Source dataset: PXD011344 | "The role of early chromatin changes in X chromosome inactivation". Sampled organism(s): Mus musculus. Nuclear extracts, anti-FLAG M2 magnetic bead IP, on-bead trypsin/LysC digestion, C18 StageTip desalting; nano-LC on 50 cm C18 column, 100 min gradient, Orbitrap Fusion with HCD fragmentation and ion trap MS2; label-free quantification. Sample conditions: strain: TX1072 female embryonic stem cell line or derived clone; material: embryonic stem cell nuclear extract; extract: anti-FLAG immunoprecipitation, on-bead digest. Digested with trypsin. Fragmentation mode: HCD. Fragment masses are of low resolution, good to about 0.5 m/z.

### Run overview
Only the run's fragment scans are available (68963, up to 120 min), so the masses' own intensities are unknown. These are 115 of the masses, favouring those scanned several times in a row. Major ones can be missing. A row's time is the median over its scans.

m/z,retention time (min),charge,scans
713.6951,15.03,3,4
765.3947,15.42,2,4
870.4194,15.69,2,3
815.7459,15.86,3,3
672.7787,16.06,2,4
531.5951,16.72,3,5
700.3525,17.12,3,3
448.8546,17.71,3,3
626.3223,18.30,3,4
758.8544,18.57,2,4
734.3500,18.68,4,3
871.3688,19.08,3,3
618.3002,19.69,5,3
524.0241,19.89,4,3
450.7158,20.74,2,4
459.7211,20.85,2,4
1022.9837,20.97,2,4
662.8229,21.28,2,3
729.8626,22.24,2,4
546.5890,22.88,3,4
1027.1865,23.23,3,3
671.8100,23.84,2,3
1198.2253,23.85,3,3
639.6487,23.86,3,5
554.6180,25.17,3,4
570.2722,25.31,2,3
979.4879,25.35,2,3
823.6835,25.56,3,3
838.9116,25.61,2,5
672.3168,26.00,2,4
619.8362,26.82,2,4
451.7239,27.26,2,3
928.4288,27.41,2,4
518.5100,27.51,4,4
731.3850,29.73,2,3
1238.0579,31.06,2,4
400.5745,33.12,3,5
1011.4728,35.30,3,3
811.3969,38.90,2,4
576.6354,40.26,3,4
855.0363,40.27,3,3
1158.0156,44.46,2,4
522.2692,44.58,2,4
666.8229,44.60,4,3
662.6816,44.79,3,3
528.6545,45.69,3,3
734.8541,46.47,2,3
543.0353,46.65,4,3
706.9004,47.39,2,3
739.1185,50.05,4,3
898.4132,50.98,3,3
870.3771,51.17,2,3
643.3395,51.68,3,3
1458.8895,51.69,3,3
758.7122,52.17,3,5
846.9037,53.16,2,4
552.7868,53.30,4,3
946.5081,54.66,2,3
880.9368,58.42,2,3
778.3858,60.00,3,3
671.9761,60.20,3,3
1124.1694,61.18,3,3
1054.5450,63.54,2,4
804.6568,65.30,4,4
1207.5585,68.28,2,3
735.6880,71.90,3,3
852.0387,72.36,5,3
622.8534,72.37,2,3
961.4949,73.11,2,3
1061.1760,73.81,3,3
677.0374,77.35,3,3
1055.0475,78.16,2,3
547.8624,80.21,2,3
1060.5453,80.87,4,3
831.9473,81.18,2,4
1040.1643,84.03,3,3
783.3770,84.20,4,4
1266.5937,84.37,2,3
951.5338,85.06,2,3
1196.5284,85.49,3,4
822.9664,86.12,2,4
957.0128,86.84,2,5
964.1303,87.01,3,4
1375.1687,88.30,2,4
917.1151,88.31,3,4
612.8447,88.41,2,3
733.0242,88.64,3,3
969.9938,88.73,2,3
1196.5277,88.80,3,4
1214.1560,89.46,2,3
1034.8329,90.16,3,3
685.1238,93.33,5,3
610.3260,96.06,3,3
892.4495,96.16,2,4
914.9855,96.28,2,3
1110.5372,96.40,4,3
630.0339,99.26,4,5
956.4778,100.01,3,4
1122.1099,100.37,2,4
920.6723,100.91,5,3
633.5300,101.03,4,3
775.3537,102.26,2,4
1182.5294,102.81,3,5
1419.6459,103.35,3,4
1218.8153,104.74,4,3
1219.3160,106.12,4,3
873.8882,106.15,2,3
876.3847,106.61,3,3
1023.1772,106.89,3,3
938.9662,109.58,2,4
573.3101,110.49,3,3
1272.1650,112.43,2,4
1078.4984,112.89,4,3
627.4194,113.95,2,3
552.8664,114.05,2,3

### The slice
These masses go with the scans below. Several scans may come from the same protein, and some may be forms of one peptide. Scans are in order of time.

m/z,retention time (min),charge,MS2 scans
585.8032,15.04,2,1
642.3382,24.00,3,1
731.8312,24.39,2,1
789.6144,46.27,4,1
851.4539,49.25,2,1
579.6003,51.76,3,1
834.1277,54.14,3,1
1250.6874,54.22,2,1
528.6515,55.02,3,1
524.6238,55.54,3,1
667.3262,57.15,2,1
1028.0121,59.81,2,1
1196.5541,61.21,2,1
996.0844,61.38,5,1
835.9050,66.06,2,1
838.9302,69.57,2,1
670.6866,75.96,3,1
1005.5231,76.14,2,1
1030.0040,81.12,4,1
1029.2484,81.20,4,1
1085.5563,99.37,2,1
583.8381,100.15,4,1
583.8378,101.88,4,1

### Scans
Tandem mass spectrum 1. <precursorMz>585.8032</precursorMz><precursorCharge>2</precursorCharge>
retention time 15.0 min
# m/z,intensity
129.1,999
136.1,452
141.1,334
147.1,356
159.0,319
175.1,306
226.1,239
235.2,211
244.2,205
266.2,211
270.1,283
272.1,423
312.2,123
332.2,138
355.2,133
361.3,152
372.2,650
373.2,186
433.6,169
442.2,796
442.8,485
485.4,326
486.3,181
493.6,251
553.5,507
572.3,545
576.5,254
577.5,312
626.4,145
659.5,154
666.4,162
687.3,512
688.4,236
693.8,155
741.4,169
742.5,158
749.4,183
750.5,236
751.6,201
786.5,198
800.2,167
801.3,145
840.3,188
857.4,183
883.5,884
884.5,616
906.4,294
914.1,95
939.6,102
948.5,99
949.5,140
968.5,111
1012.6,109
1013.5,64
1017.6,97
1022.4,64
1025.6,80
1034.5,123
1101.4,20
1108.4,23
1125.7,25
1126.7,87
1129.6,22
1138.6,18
Best candidate: ASEPVDSLPQK (98%)
Marked peaks: 129.1 = y1-H2O | 883.5 = y8 | 442.2 = y8 2+ | 372.2 = y3 | 884.5 = y8 M+1 | 572.3 = y5 | 687.3 = y6 | 147.1 = y1 | 141.1 = b2-H2O | 485.4 = y4 | 159.0 = b2 | 270.1 = b3-H2O | 688.4 = y6 M+1 | 786.5 = y7 | 373.2 = y3 M+1 | 355.2 = y3-NH3 | 1012.6 = y9 | 1013.5 = y9 M+1

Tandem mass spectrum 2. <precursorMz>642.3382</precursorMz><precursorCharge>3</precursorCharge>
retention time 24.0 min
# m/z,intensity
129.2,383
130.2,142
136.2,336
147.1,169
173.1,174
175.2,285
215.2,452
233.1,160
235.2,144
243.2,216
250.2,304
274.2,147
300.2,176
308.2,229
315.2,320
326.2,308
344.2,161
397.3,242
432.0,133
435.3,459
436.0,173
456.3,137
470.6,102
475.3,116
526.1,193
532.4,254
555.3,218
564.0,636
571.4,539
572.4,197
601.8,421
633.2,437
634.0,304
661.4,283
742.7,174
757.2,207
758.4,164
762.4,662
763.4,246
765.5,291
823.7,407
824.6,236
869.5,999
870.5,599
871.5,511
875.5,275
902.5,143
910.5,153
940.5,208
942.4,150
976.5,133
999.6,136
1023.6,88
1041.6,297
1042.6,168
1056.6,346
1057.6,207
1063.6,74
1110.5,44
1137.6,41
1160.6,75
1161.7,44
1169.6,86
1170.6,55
Best candidate: LGIHKTDPSTLTEEEVR (99%)
Marked peaks: 762.4 = y6 | 633.2 = b12 2+ | 765.5 = b7 | 175.2 = y1 | 661.4 = y5 | 875.5 = y7 | 763.4 = y6 M+1 | 526.1 = b10 2+ | 274.2 = y2 | 432.0 = b8 2+ | 976.5 = y8 | 475.3 = b9 2+ | 1160.6 = y10 | 1063.6 = y9 | 1161.7 = y10 M+1

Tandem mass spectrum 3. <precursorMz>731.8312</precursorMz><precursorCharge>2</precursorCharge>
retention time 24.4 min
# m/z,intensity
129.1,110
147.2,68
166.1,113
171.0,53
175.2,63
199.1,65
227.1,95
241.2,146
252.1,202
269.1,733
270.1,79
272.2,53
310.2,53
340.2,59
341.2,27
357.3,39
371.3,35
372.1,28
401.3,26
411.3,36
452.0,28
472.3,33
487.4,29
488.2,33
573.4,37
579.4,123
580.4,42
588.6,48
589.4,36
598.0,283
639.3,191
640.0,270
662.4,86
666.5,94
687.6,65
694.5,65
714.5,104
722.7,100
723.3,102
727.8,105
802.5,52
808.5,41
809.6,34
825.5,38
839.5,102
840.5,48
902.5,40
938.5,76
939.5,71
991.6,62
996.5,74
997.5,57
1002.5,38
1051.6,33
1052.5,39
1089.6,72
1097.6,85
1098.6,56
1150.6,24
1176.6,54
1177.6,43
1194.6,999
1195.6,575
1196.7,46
Best candidate: MHPTGNMDVGFTR (99%)
Marked peaks: 1194.6 = y11 | 269.1 = b2 | 1195.6 = y11 M+1 | 598.0 = y11 2+ | 252.1 = b2-NH3 | 241.2 = a2 | 579.4 = y5 | 722.7 = parent-H2O 2+ | 666.5 = y12 2+ | 1097.6 = y10 | 996.5 = y9 | 694.5 = y6 | 175.2 = y1 | 997.5 = y9 M+1 | 1098.6 = y10 M+1 | 1176.6 = y11-H2O | 580.4 = y5 M+1 | 808.5 = y7-NH3 | 825.5 = y7

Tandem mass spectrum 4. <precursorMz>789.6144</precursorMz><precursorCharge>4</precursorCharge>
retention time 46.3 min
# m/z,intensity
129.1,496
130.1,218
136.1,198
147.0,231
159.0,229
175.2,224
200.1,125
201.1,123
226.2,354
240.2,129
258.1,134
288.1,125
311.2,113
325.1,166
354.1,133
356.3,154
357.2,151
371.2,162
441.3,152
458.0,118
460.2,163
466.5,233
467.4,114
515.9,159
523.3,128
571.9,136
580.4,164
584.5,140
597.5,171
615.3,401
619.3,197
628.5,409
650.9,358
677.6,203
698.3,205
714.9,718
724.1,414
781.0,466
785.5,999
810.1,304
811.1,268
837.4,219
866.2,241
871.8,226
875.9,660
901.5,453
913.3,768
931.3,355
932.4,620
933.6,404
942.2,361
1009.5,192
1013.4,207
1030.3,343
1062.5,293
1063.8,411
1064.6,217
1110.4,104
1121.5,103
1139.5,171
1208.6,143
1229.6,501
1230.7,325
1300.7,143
Best candidate: WS[Phospho]PEHNAQPQVALSTEAPSNPDDSKELK (95%)
Marked peaks: 932.4 = b8-H3PO4 | 1229.6 = y11 | 129.1 = y1-H2O | 901.5 = y17 2+ | 1063.8 = y20 2+ | 933.6 = b8-H3PO4 M+1 | 615.3 = y11 2+ | 650.9 = y12 2+ | 931.3 = y8 | 226.2 = b3 2+ | 1030.3 = b8 | 1230.7 = y11 M+1 | 866.2 = y16 2+ | 466.5 = y8 2+ or b8-H3PO4 2+ | 147.0 = y1 | 159.0 = imm(W) | 1013.4 = b8-NH3 | 619.3 = b5-H3PO4 | 371.2 = y3-H2O | 515.9 = b8 2+ | 1300.7 = y12 | 354.1 = b2 | 523.3 = y9 2+ | 1110.4 = b9-NH3

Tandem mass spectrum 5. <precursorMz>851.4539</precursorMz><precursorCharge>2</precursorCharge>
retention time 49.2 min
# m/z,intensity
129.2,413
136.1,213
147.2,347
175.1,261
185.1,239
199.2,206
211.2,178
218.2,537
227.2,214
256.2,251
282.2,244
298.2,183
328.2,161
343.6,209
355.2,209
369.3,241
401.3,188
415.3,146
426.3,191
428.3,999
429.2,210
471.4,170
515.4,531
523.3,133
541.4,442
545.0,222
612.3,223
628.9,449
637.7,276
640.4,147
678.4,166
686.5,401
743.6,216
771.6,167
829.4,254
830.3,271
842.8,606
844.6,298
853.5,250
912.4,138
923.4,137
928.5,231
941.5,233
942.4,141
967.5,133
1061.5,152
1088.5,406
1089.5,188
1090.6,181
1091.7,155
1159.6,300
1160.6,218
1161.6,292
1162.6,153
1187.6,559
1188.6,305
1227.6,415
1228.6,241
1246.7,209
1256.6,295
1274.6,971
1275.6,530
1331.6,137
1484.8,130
Best candidate: LVRGDAPECFVSPLAK (99%)
Marked peaks: 428.3 = y4 | 1274.6 = b12 | 842.8 = parent-H2O 2+ | 1187.6 = b11 | 218.2 = y2 | 515.4 = y5 | 1275.6 = b12 M+1 | 541.4 = b5 | 129.2 = y1-H2O | 1088.5 = b10 | 686.5 = b13 2+ | 147.2 = y1 | 1188.6 = b11 M+1 | 1159.6 = a11 | 1256.6 = b12-H2O | 1161.6 = y11 | 369.3 = b3 | 185.1 = a2 | 941.5 = b9 | 612.3 = b6 | 545.0 = b10 2+ | 429.2 = y4 M+1 | 1246.7 = a12 | 426.3 = b4 | 1089.5 = b10 M+1 | 1090.6 = y10 | 471.4 = b9 2+ | 1091.7 = y10 M+1 | 1162.6 = y11 M+1 | 942.4 = b9 M+1 | 923.4 = b9-H2O | 523.3 = b5-H2O | 1484.8 = b14

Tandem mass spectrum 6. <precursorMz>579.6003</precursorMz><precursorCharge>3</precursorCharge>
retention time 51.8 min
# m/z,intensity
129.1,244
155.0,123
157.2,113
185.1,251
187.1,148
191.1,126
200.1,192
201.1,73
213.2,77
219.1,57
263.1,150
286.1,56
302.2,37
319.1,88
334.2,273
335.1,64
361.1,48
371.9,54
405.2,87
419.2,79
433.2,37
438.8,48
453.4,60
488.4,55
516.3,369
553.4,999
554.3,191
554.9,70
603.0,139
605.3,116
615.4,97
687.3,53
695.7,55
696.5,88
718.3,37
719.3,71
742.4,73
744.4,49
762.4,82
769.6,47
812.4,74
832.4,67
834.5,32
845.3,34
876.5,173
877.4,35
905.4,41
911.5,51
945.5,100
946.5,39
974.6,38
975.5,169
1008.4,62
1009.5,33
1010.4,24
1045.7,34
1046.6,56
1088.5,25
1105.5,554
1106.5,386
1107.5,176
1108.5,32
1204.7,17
Best candidate: AGAFDAVPCYHWSAGGK (99%)
Marked peaks: 553.4 = y10 2+ | 1105.5 = y10 | 1106.5 = y10 M+1 | 129.1 = b2 or y1-H2O | 200.1 = b3 | 187.1 = y2-NH3 | 603.0 = y11 2+ | 605.3 = y6 | 319.1 = a4 | 419.2 = y5 | 742.4 = y7 | 832.4 = b9 | 1008.4 = y9 | 453.4 = y8 2+ | 695.7 = y13 2+ | 371.9 = y7 2+ | 769.6 = y14 2+ | 905.4 = y8 | 1009.5 = y9 M+1 | 1204.7 = y11

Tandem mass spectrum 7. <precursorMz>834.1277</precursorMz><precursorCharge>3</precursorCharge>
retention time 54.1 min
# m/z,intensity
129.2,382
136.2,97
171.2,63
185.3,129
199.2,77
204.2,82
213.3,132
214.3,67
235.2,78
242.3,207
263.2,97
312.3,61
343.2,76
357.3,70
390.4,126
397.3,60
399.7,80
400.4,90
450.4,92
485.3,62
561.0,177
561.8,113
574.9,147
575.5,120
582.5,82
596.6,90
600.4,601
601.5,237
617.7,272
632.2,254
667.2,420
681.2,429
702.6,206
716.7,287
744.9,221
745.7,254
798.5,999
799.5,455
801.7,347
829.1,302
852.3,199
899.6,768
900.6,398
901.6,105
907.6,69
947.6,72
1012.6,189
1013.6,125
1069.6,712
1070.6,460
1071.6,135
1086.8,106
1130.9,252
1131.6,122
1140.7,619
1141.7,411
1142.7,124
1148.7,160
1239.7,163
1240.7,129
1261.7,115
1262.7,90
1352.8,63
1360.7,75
Best candidate: LKDQTDGKYVLVAGITPTPLGEGK (99%)
Marked peaks: 798.5 = y8 | 899.6 = y9 | 1069.6 = y11 | 1140.7 = y12 | 600.4 = y6 | 1070.6 = y11 M+1 | 799.5 = y8 M+1 | 681.2 = b12 2+ | 1141.7 = y12 M+1 | 129.2 = y1-H2O | 801.7 = b15 2+ | 716.7 = b13 2+ | 601.5 = y6 M+1 | 744.9 = b14 2+ | 242.3 = b2 | 852.3 = b16 2+ | 1012.6 = y10 | 1239.7 = y13 | 1148.7 = b10 | 574.9 = b10 2+ | 1240.7 = y13 M+1 | 390.4 = y4 | 1013.6 = y10 M+1 | 1131.6 = b10-NH3 | 1261.7 = b11 | 136.2 = imm(Y) | 450.4 = y9 2+ | 1262.7 = b11 M+1 | 204.2 = y2 | 399.7 = y8 2+ | 1360.7 = b12 | 357.3 = b3 | 1352.8 = y14

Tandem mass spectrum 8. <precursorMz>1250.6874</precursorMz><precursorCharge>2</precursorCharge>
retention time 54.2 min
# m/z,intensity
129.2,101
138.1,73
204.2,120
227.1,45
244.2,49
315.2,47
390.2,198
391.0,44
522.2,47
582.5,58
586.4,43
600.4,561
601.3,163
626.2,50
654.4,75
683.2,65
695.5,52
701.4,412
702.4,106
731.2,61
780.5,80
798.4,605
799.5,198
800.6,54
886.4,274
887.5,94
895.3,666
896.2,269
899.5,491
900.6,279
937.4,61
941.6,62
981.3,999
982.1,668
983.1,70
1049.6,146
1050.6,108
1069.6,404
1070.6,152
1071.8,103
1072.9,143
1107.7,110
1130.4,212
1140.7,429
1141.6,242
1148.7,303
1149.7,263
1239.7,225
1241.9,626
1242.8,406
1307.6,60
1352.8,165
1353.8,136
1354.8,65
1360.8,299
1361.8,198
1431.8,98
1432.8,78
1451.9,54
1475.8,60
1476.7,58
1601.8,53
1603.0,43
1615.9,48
Same neutral mass as scan 7, at another charge and at about the same time. Recurring here: that scan's y4, y6, y8, y9, y11, y12, y13 and y14.
Best candidate: LKDQTDGKYVLVAGITPTPLGEGK (99%)
Marked peaks: 1241.9 = parent-H2O 2+ | 798.4 = y8 | 600.4 = y6 | 899.5 = y9 | 1140.7 = y12 | 701.4 = y7 or b6 | 1069.6 = y11 | 1148.7 = b10 | 1360.8 = b12 | 900.6 = y9 M+1 | 886.4 = b8 | 1149.7 = b10 M+1 | 1141.6 = y12 M+1 | 1239.7 = y13 | 1130.4 = y22 2+ or b10-H2O | 1361.8 = b12 M+1 | 390.2 = y4 | 799.5 = y8 M+1 | 1352.8 = y14 | 601.3 = y6 M+1 | 1070.6 = y11 M+1 | 1049.6 = b9 | 1072.9 = y21 2+ | 1353.8 = y14 M+1 | 204.2 = y2 | 1050.6 = b9 M+1 | 129.2 = y1-H2O | 1431.8 = b13 | 887.5 = b8 M+1 | 780.5 = y8-H2O | 1432.8 = b13 M+1 | 582.5 = y6-H2O | 1451.9 = y15 | 1601.8 = b15 | 315.2 = y3-H2O | 391.0 = y4 M+1 | 1603.0 = b15 M+1 | 586.4 = b5

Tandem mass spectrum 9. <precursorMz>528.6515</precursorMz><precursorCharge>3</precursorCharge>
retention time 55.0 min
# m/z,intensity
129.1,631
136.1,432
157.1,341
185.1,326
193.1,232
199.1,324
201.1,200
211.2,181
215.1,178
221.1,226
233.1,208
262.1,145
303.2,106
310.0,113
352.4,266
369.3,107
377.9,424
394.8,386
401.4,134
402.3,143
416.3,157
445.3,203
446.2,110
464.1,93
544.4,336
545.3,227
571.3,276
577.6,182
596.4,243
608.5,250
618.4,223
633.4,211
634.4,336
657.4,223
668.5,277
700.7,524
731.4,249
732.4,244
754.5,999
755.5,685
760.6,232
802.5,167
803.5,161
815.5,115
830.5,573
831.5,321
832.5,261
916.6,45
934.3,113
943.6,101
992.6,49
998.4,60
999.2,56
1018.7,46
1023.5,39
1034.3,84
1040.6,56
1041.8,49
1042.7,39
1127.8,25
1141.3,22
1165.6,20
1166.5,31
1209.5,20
Best candidate: ALYNRLVPLVNGVR (99%)
Marked peaks: 754.5 = y7 | 830.5 = b7 | 700.7 = y12 2+ | 136.1 = imm(Y) | 377.9 = y7 2+ | 157.1 = a2 or y1-H2O | 544.4 = y5 | 185.1 = b2 | 831.5 = b7 M+1 | 731.4 = b6 | 657.4 = y6 | 618.4 = b5 or b11-H2O 2+ | 445.3 = y4 | 310.0 = b5 2+ | 464.1 = b8 2+ | 1040.6 = b9 | 1023.5 = b9-NH3

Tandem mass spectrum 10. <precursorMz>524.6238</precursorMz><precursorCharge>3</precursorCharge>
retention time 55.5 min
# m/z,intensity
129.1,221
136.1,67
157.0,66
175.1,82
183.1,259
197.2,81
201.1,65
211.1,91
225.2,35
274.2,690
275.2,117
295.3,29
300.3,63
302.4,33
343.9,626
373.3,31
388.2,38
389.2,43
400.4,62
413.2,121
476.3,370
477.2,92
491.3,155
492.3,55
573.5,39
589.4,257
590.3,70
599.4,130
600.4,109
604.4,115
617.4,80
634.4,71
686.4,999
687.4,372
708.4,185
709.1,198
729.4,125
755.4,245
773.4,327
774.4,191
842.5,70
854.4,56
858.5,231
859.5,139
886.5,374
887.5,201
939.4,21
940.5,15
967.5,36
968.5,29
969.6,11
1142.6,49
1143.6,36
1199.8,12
Best candidate: GVPRDFTLPISDVR (99%)
Marked peaks: 686.4 = y6 | 274.2 = y2 | 343.9 = y6 2+ | 886.5 = b8 | 687.4 = y6 M+1 | 476.3 = y4 | 773.4 = b7 | 589.4 = y5 | 755.4 = b7-H2O | 858.5 = a8 | 129.1 = a2 | 887.5 = b8 M+1 | 774.4 = b7 M+1 | 708.4 = y12 2+ | 477.2 = y4 M+1 | 175.1 = y1 | 590.3 = y5 M+1 | 400.4 = y7 2+ | 389.2 = y3 | 295.3 = y5 2+

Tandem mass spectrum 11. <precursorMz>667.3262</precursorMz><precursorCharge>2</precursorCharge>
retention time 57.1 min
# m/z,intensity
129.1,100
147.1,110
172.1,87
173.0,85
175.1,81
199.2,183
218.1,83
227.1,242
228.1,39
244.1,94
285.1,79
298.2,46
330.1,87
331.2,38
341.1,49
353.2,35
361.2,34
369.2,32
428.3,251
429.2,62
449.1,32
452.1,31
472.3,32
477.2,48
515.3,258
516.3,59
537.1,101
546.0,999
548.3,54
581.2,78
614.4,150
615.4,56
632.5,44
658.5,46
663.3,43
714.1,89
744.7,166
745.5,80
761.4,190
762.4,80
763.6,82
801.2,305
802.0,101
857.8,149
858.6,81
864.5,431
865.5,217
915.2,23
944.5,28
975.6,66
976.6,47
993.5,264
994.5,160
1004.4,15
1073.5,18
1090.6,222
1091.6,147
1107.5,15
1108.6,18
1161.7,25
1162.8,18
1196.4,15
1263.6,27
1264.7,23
Relative to scan 5, the neutral mass is about 368.26 Da lighter. The peaks in common include that scan's y1, y2, y4, y5, y10 and y11. Shifted by that mass: scan 5's b5 to 173.0 (b2 here), b6 to 244.1 (b3 here).
Best candidate: GDAPECFVSPLAK (99%)
Marked peaks: 546.0 = y10 2+ | 864.5 = y8 | 801.2 = b8-H2O | 993.5 = y9 | 515.3 = y5 | 428.3 = y4 | 227.1 = b3-NH3 | 1090.6 = y10 | 865.5 = y8 M+1 | 761.4 = y7 | 994.5 = y9 M+1 | 614.4 = y6 | 1091.6 = y10 M+1 | 147.1 = y1 | 802.0 = b8-H2O M+1 | 129.1 = y1-H2O | 244.1 = b3 | 173.0 = b2 | 218.1 = y2 | 762.4 = y7 M+1 | 429.2 = y4 M+1 | 516.3 = y5 M+1 | 615.4 = y6 M+1 | 341.1 = b4 | 658.5 = parent-H2O 2+ | 452.1 = b5-H2O | 1161.7 = y11 | 1073.5 = y10-NH3 | 1162.8 = y11 M+1

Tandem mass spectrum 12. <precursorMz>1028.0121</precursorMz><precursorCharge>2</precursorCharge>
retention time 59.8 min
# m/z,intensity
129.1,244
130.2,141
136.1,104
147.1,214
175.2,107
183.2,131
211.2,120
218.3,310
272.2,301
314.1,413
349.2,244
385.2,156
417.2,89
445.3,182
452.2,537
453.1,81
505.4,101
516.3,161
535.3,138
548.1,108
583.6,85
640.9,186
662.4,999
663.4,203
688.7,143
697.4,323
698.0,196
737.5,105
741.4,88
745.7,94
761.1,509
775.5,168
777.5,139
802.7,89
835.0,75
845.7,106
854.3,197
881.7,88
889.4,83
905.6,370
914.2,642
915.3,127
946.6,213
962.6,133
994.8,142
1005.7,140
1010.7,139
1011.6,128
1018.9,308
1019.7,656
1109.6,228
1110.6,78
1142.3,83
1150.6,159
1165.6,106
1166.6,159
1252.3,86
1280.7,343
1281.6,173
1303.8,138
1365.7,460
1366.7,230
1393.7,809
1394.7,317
Best candidate: IDRYTQQGFGNLPICMAK (99%)
Marked peaks: 662.4 = y6 | 1393.7 = b12 | 914.2 = y16 2+ | 452.2 = y4 | 905.6 = b7 | 1280.7 = b11 | 697.4 = b12 2+ | 1394.7 = b12 M+1 | 218.3 = y2 | 1018.9 = parent-H2O 2+ | 349.2 = y3 | 129.1 = y1-H2O | 1109.6 = b9 | 147.1 = y1 | 946.6 = y9 | 663.4 = y6 M+1 | 640.9 = b11 2+ | 1281.6 = b11 M+1 | 775.5 = y7 | 1166.6 = b10 | 1150.6 = y11 | 385.2 = b3 | 777.5 = b6 | 962.6 = b8 | 211.2 = b2-H2O | 136.1 = imm(Y) | 802.7 = b14 2+ | 889.4 = y8 | 453.1 = y4 M+1 | 1110.6 = b9 M+1

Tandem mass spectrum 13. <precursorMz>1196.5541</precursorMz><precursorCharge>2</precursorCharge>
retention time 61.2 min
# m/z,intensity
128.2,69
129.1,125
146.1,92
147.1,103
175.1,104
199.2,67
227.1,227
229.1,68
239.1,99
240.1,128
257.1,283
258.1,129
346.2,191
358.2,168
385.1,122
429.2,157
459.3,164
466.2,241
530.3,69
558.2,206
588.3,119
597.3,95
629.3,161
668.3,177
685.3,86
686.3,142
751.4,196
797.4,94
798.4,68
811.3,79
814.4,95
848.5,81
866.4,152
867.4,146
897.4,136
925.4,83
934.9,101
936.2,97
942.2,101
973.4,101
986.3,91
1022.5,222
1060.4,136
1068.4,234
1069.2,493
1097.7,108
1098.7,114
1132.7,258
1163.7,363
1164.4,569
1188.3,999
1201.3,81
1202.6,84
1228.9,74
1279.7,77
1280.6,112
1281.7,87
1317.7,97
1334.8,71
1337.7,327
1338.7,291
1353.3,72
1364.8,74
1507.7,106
Best candidate: QQPEMAEAGLGEEGVDYELAQK (99%)
Marked peaks: 1188.3 = parent-NH3 2+ | 1337.7 = y12 | 1338.7 = y12 M+1 | 257.1 = b2 | 1132.7 = y21 2+ | 466.2 = b4-NH3 | 1068.4 = y20 2+ | 1022.5 = y9 | 751.4 = y6 | 346.2 = y3 | 668.3 = b6-NH3 | 459.3 = y4 | 866.4 = y7 | 240.1 = b2-NH3 | 129.1 = y1-H2O | 588.3 = y5 | 1280.6 = y11 | 1507.7 = y14 | 147.1 = y1 | 239.1 = b2-H2O | 814.4 = b7 | 597.3 = b5-NH3 | 797.4 = b7-NH3 | 1281.7 = y11 M+1 | 685.3 = b6 | 925.4 = b9-NH3 | 848.5 = y7-H2O | 229.1 = a2

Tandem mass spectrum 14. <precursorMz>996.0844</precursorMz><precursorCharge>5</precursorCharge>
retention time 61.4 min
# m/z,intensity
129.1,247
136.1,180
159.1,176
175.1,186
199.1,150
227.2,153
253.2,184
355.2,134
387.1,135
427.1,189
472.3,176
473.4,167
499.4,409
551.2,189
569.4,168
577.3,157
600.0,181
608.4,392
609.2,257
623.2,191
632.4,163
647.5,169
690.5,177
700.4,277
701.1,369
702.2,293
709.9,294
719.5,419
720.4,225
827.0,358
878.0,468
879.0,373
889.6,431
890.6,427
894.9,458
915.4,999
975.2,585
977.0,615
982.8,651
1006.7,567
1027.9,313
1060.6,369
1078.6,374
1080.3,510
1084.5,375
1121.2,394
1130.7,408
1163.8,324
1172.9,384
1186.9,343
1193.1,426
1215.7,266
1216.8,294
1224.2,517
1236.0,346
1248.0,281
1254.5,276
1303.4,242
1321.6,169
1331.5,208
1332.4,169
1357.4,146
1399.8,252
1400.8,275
Best candidate: unidentified

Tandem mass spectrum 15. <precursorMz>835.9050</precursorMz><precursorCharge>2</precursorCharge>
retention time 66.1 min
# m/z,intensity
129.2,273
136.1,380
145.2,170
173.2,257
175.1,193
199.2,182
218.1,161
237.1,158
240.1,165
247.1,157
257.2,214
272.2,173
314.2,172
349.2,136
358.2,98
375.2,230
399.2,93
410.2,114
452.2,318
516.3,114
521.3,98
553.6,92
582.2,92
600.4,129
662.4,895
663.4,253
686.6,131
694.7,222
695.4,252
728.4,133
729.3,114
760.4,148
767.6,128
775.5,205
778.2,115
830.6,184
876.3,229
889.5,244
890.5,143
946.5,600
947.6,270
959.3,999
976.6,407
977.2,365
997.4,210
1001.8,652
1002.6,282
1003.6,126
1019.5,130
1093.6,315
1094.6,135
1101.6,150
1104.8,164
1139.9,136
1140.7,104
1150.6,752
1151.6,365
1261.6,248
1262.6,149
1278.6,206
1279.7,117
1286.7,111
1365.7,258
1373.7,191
Compared with scan 12, the neutral mass is about 384.21 Da lighter. Recurring here: scan 12's y2, y3, y4, y6, y7, y8, y9 and y11. Moved by the same mass: scan 12's b7 to 521.3 (b4 here).
Best candidate: YTQQGFGNLPICMAK (99%)
Marked peaks: 662.4 = y6 | 1150.6 = y11 | 946.5 = y9 | 1151.6 = y11 M+1 | 452.2 = y4 | 1093.6 = y10 | 129.2 = y1-H2O | 947.6 = y9 M+1 | 663.4 = y6 M+1 | 1261.6 = y12-NH3 | 889.5 = y8 | 375.2 = b3-H2O | 1278.6 = y12 | 775.5 = y7 | 218.1 = y2 | 237.1 = a2 | 247.1 = b2-H2O | 1262.6 = y12-NH3 M+1 | 890.5 = y8 M+1 | 349.2 = y3 | 1094.6 = y10 M+1 | 1279.7 = y12 M+1 | 521.3 = b4

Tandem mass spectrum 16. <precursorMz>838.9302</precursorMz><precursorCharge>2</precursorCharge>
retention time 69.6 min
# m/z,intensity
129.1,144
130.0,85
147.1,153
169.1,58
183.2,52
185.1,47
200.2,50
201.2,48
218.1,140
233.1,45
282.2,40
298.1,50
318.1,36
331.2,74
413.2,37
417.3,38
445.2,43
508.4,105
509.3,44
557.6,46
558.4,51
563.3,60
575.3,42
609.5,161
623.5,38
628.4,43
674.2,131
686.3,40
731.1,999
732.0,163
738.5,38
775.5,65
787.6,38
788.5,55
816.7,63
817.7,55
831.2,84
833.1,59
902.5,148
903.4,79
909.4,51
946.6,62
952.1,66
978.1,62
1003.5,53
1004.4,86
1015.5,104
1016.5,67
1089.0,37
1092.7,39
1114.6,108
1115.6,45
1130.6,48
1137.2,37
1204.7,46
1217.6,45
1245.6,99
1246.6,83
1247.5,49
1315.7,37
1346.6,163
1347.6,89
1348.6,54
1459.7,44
Best candidate: TDTRAEIDLVCELAK (99%)
Marked peaks: 731.1 = y13 2+ | 1346.6 = b12 | 609.5 = b11 2+ | 147.1 = y1 | 902.5 = b8 | 129.1 = y1-H2O | 218.1 = y2 | 674.2 = b6 | 1114.6 = b10 | 508.4 = b9 2+ | 1015.5 = b9 | 1347.6 = b12 M+1 | 903.4 = b8 M+1 | 331.2 = y3 | 1016.5 = b9 M+1 | 775.5 = y7 | 563.3 = y5 | 788.5 = y14 2+ | 1003.5 = y9 | 200.2 = y2-H2O | 1217.6 = b11 | 1459.7 = b13 | 318.1 = b3

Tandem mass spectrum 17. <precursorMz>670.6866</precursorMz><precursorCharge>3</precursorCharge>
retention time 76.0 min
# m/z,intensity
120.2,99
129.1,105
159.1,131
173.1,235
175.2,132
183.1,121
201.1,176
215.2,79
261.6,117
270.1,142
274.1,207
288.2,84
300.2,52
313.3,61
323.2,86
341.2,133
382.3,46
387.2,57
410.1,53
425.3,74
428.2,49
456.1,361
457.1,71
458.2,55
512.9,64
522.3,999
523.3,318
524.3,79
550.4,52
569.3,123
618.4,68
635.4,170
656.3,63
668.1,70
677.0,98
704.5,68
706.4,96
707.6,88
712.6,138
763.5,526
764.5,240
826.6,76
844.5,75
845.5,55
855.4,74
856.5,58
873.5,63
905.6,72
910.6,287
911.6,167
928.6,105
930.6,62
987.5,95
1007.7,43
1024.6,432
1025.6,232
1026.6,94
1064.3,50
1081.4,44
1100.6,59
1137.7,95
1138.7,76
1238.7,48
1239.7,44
Best candidate: EASADLANTLNFGAIPHLR (99%)
Marked peaks: 522.3 = y4 | 763.5 = y7 | 1024.6 = y9 | 456.1 = b5-H2O or y8 2+ | 523.3 = y4 M+1 | 910.6 = y8 | 764.5 = y7 M+1 | 173.1 = a2 | 1025.6 = y9 M+1 | 201.1 = b2 | 635.4 = y5 | 911.6 = y8 M+1 | 270.1 = b3-H2O | 712.6 = y13 2+ | 341.2 = b4-H2O | 175.2 = y1 | 569.3 = b6-H2O or y10 2+ | 183.1 = b2-H2O | 120.2 = imm(F) | 677.0 = y12 2+ | 706.4 = y6 | 1137.7 = y10 | 288.2 = y2 | 1138.7 = y10 M+1 | 826.6 = y15 2+ | 425.3 = y3 | 855.4 = b9-H2O | 905.6 = y17 2+ | 618.4 = y5-NH3 | 512.9 = y9 2+ | 873.5 = b9 | 1100.6 = b11 | 428.2 = b9-H2O 2+ | 1238.7 = y11 | 382.3 = y7 2+ | 1239.7 = y11 M+1 | 1007.7 = y9-NH3

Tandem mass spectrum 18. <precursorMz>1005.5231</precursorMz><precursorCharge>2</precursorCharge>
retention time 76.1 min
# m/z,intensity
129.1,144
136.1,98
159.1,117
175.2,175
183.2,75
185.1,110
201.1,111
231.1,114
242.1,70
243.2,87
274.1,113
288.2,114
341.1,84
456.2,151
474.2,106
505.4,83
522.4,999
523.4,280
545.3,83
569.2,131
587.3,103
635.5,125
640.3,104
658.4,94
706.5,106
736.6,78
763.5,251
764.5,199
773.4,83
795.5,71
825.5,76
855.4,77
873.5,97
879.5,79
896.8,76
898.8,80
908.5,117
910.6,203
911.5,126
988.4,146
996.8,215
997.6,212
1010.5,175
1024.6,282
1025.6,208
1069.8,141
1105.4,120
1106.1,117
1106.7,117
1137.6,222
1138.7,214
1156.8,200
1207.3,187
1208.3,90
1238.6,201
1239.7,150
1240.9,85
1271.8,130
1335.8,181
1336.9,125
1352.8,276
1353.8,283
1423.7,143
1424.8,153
The same neutral mass as scan 17, at another charge and at about the same time. The peaks in common include that scan's y4, y5, y6, y7, y8, y9, y10 and y11.
Best candidate: EASADLANTLNFGAIPHLR (99%)
Marked peaks: 522.4 = y4 | 1353.8 = y12 M+1 | 1024.6 = y9 | 523.4 = y4 M+1 | 1352.8 = y12 | 763.5 = y7 | 1137.6 = y10 | 996.8 = parent-H2O 2+ | 1025.6 = y9 M+1 | 910.6 = y8 | 1238.6 = y11 | 175.2 = y1 | 1424.8 = y13 M+1 | 456.2 = b5-H2O | 1239.7 = y11 M+1 | 1423.7 = y13 | 569.2 = b6-H2O or y10 2+ | 911.5 = y8 M+1 | 635.5 = y5 | 288.2 = y2 or b3 | 201.1 = b2 | 706.5 = y6 | 474.2 = b5 | 640.3 = b7-H2O | 587.3 = b6 | 873.5 = b9 | 658.4 = b7 | 341.1 = b4-H2O | 505.4 = y4-NH3 | 855.4 = b9-H2O | 896.8 = y17-H2O 2+ | 183.2 = b2-H2O

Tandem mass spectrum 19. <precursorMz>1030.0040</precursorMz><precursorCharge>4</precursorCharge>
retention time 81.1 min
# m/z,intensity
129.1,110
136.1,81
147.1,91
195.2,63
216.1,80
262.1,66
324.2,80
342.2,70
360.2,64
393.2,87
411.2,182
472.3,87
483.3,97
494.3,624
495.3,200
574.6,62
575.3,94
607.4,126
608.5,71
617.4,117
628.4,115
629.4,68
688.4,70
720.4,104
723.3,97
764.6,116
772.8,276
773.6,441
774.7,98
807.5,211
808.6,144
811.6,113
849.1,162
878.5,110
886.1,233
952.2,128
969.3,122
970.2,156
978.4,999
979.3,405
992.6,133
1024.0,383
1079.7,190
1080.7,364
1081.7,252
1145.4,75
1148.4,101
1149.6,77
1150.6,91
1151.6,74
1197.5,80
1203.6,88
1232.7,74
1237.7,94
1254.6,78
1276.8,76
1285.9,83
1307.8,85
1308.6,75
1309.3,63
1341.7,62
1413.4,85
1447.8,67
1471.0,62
Best candidate: SKGPLSQLCDTNEAVEETQEPPESPPLSASNASLLPSYK at M+3 (95%)
Marked peaks: 978.4 = y19 2+ | 494.3 = y4 | 1080.7 = b20 2+ | 772.8 = b15 2+ or y15 2+ | 807.5 = y7 | 495.3 = y4 M+1 | 1079.7 = y10 | 992.6 = y9 | 952.2 = b18 2+ | 607.4 = y5 | 811.6 = b8 | 878.5 = y8 | 129.1 = y1-H2O | 720.4 = y6 | 483.3 = b5 | 1237.7 = y12 | 147.1 = y1 | 1150.6 = y11 | 1285.9 = b24 2+ | 136.1 = imm(Y) | 216.1 = b2 | 1276.8 = b24-H2O 2+ | 1151.6 = y11 M+1 | 342.2 = a4 | 1447.8 = y14

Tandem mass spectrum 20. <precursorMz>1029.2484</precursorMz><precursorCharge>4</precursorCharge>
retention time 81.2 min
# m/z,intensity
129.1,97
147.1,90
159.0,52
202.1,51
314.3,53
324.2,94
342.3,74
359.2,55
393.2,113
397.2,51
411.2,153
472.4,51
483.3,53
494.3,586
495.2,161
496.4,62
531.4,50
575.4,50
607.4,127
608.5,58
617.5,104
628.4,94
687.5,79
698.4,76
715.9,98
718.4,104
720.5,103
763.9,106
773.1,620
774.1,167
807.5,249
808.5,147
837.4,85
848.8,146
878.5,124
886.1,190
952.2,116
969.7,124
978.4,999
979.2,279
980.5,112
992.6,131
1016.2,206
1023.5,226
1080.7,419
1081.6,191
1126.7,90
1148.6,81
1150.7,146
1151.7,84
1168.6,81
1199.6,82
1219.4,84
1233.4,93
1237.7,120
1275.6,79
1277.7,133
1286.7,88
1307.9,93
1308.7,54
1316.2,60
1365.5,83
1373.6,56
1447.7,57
Best candidate: SKGPLSQLCDTNEAVEETQEPPESPPLSASNASLLPSYK (90%)
Marked peaks: 978.4 = y19 2+ | 773.1 = y15 2+ | 494.3 = y4 | 1080.7 = b20 2+ | 807.5 = y7 | 1016.2 = b19 2+ | 495.2 = y4 M+1 | 808.5 = y7 M+1 | 1150.7 = y11 | 992.6 = y9 | 607.4 = y5 | 878.5 = y8 | 1237.7 = y12 | 952.2 = b18 2+ | 720.5 = y6 | 129.1 = y1-H2O | 147.1 = y1 | 1151.7 = y11 M+1 | 1168.6 = b22-H2O 2+ | 687.5 = b13 2+ | 698.4 = b7 | 342.3 = a4 | 608.5 = y5 M+1 | 1447.7 = y14 | 1373.6 = b13 | 483.3 = b5 | 397.2 = y3

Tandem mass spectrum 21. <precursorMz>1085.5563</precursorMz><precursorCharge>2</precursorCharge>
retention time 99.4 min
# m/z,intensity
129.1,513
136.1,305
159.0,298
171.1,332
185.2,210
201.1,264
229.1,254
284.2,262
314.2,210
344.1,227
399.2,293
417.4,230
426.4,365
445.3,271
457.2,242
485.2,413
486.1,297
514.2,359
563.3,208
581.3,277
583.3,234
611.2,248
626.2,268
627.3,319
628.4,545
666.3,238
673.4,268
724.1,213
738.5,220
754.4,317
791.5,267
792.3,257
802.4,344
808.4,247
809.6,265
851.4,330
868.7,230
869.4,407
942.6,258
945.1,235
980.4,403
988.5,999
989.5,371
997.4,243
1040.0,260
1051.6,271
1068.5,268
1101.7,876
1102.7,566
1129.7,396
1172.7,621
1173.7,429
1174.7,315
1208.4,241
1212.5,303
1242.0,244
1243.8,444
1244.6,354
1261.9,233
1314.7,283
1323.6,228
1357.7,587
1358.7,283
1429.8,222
Best candidate: GLLDDINANAALGEEVEANLK at M+1 (99%)
Marked peaks: 988.5 = y9 | 1101.7 = y10 | 1172.7 = y11 | 1357.7 = y13 | 1102.7 = y10 M+1 | 129.1 = y1-H2O | 1243.8 = y12 | 1173.7 = y11 M+1 | 989.5 = y9 M+1 | 514.2 = b5 | 1244.6 = y12 M+1 | 802.4 = y7 | 171.1 = b2 | 627.3 = b6 | 399.2 = b4 | 1358.7 = y13 M+1 | 1051.6 = b11-NH3 | 445.3 = y4 | 1068.5 = b11 | 673.4 = y6 | 284.2 = b3 | 997.4 = b10

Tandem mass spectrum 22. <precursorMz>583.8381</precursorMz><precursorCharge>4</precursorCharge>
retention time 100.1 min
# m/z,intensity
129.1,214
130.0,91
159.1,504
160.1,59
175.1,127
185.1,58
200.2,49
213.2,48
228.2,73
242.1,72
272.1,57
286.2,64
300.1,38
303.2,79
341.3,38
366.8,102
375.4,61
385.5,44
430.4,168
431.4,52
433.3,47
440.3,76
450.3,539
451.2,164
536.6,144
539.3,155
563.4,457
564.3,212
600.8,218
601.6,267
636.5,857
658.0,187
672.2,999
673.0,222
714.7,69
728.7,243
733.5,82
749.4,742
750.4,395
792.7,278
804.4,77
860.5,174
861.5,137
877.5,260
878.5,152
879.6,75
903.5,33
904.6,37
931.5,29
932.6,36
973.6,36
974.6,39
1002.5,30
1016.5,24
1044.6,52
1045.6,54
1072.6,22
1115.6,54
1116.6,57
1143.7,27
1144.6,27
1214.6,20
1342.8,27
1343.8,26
Best candidate: KVLVVGAHGPLEAALQWLFQR (99%)
Marked peaks: 672.2 = b14 2+ | 636.5 = b13 2+ | 749.4 = y5 | 450.3 = y3 | 159.1 = imm(W) | 563.4 = y4 | 750.4 = y5 M+1 | 792.7 = b16 2+ | 877.5 = y6 | 728.7 = b15 2+ | 600.8 = b12 2+ | 564.3 = y4 M+1 | 451.2 = y3 M+1 | 539.3 = b5 | 878.5 = y6 M+1 | 536.6 = b11 2+ | 175.1 = y1 | 303.2 = y2 | 804.4 = b8 | 440.3 = b4 | 228.2 = b2 | 286.2 = y2-NH3 | 375.4 = y5 2+ | 1115.6 = y9-NH3 | 200.2 = a2 | 433.3 = y3-NH3 | 341.3 = b3 | 973.6 = y7-NH3 | 1342.8 = b14 | 1343.8 = b14 M+1

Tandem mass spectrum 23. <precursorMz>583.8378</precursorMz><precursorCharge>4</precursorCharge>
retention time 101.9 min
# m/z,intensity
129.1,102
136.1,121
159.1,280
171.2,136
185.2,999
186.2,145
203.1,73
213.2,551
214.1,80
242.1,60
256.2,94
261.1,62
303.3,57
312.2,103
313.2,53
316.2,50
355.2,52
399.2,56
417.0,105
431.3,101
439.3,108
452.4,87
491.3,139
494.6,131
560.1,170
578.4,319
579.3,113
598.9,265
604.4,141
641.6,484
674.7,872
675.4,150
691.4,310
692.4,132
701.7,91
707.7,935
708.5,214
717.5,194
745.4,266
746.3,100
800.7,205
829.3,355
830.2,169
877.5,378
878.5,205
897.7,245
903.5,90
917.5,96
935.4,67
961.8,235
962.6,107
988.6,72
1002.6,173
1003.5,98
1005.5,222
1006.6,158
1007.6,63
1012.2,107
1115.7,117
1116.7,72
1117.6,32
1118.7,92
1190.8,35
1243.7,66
Best candidate: VLVVGAHGPLEAALQWLFQRK (99%)
Marked peaks: 185.2 = a2 | 707.7 = y19 3+ | 674.7 = y18 3+ | 213.2 = b2 | 641.6 = y17 3+ | 877.5 = y6 | 829.3 = y14 2+ | 578.4 = y4 | 691.4 = y5 | 159.1 = imm(W) | 745.4 = y20 3+ | 598.9 = b13-H2O 2+ or y15 3+ | 897.7 = y15 2+ | 961.8 = y17 2+ | 1005.5 = y7 | 878.5 = y6 M+1 | 800.7 = y13 2+ | 560.1 = y8 2+ | 1006.6 = y7 M+1 | 692.4 = y5 M+1 | 579.3 = y4 M+1 | 439.3 = y6 2+ | 312.2 = b3 | 129.1 = y1-H2O | 431.3 = y3 | 1118.7 = y8 | 988.6 = y7-NH3 | 1243.7 = y10-NH3 | 303.3 = y2

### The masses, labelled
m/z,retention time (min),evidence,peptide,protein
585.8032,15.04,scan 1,ASEPVDSLPQK,Shroom4
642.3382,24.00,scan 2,LGIHKTDPSTLTEEEVR,Mthfd1l
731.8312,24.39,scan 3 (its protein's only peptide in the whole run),MHPTGNMDVGFTR,Dennd2c (rests on one peptide)
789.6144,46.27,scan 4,WS[Phospho]PEHNAQPQVALSTEAPSNPDDSKELK,Shroom4
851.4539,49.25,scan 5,LVRGDAPECFVSPLAK,Mthfd1l
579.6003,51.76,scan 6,AGAFDAVPCYHWSAGGK,Mthfd1l
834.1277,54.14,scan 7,LKDQTDGKYVLVAGITPTPLGEGK,Mthfd1l
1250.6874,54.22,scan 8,LKDQTDGKYVLVAGITPTPLGEGK,Mthfd1l
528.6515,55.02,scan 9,ALYNRLVPLVNGVR,Mthfd1l
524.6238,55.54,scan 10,GVPRDFTLPISDVR,Mthfd1l
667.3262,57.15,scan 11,GDAPECFVSPLAK,Mthfd1l
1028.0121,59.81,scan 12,IDRYTQQGFGNLPICMAK,Mthfd1l
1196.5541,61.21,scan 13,QQPEMAEAGLGEEGVDYELAQK,Shroom4
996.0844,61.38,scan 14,unlabelled,-
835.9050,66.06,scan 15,YTQQGFGNLPICMAK,Mthfd1l
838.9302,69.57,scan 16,TDTRAEIDLVCELAK,Mthfd1l
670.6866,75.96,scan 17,EASADLANTLNFGAIPHLR,Shroom4
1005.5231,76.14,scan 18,EASADLANTLNFGAIPHLR,Shroom4
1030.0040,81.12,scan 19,SKGPLSQLCDTNEAVEETQEPPESPPLSASNASLLPSYK at M+3,Shroom4
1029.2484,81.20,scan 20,SKGPLSQLCDTNEAVEETQEPPESPPLSASNASLLPSYK,Shroom4
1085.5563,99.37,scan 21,GLLDDINANAALGEEVEANLK at M+1,Shroom4
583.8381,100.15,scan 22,KVLVVGAHGPLEAALQWLFQR,Mthfd1l
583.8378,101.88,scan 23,VLVVGAHGPLEAALQWLFQRK,Mthfd1l

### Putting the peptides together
- Scans 1, 4, 13, 17, 18, 19, 20 and 21: 6 peptides of Protein Shroom4 (Shroom4, Q1W617). These scans cover residues 298-308, 386-404, 599-637, 721-748, 1274-1295 and 1316-1336 of its 1475 residues.
- Scans 2, 5, 6, 7, 8, 9, 10, 11, 12, 15, 16, 22 and 23: 12 peptides of Monofunctional C1-tetrahydrofolate synthase, mitochondrial (Mthfd1l, Q3V3R1). These scans cover residues 189-204, 221-242, 405-428, 516-529, 542-558, 803-817, 819-835, 891-908 and 921-934 of its 977 residues.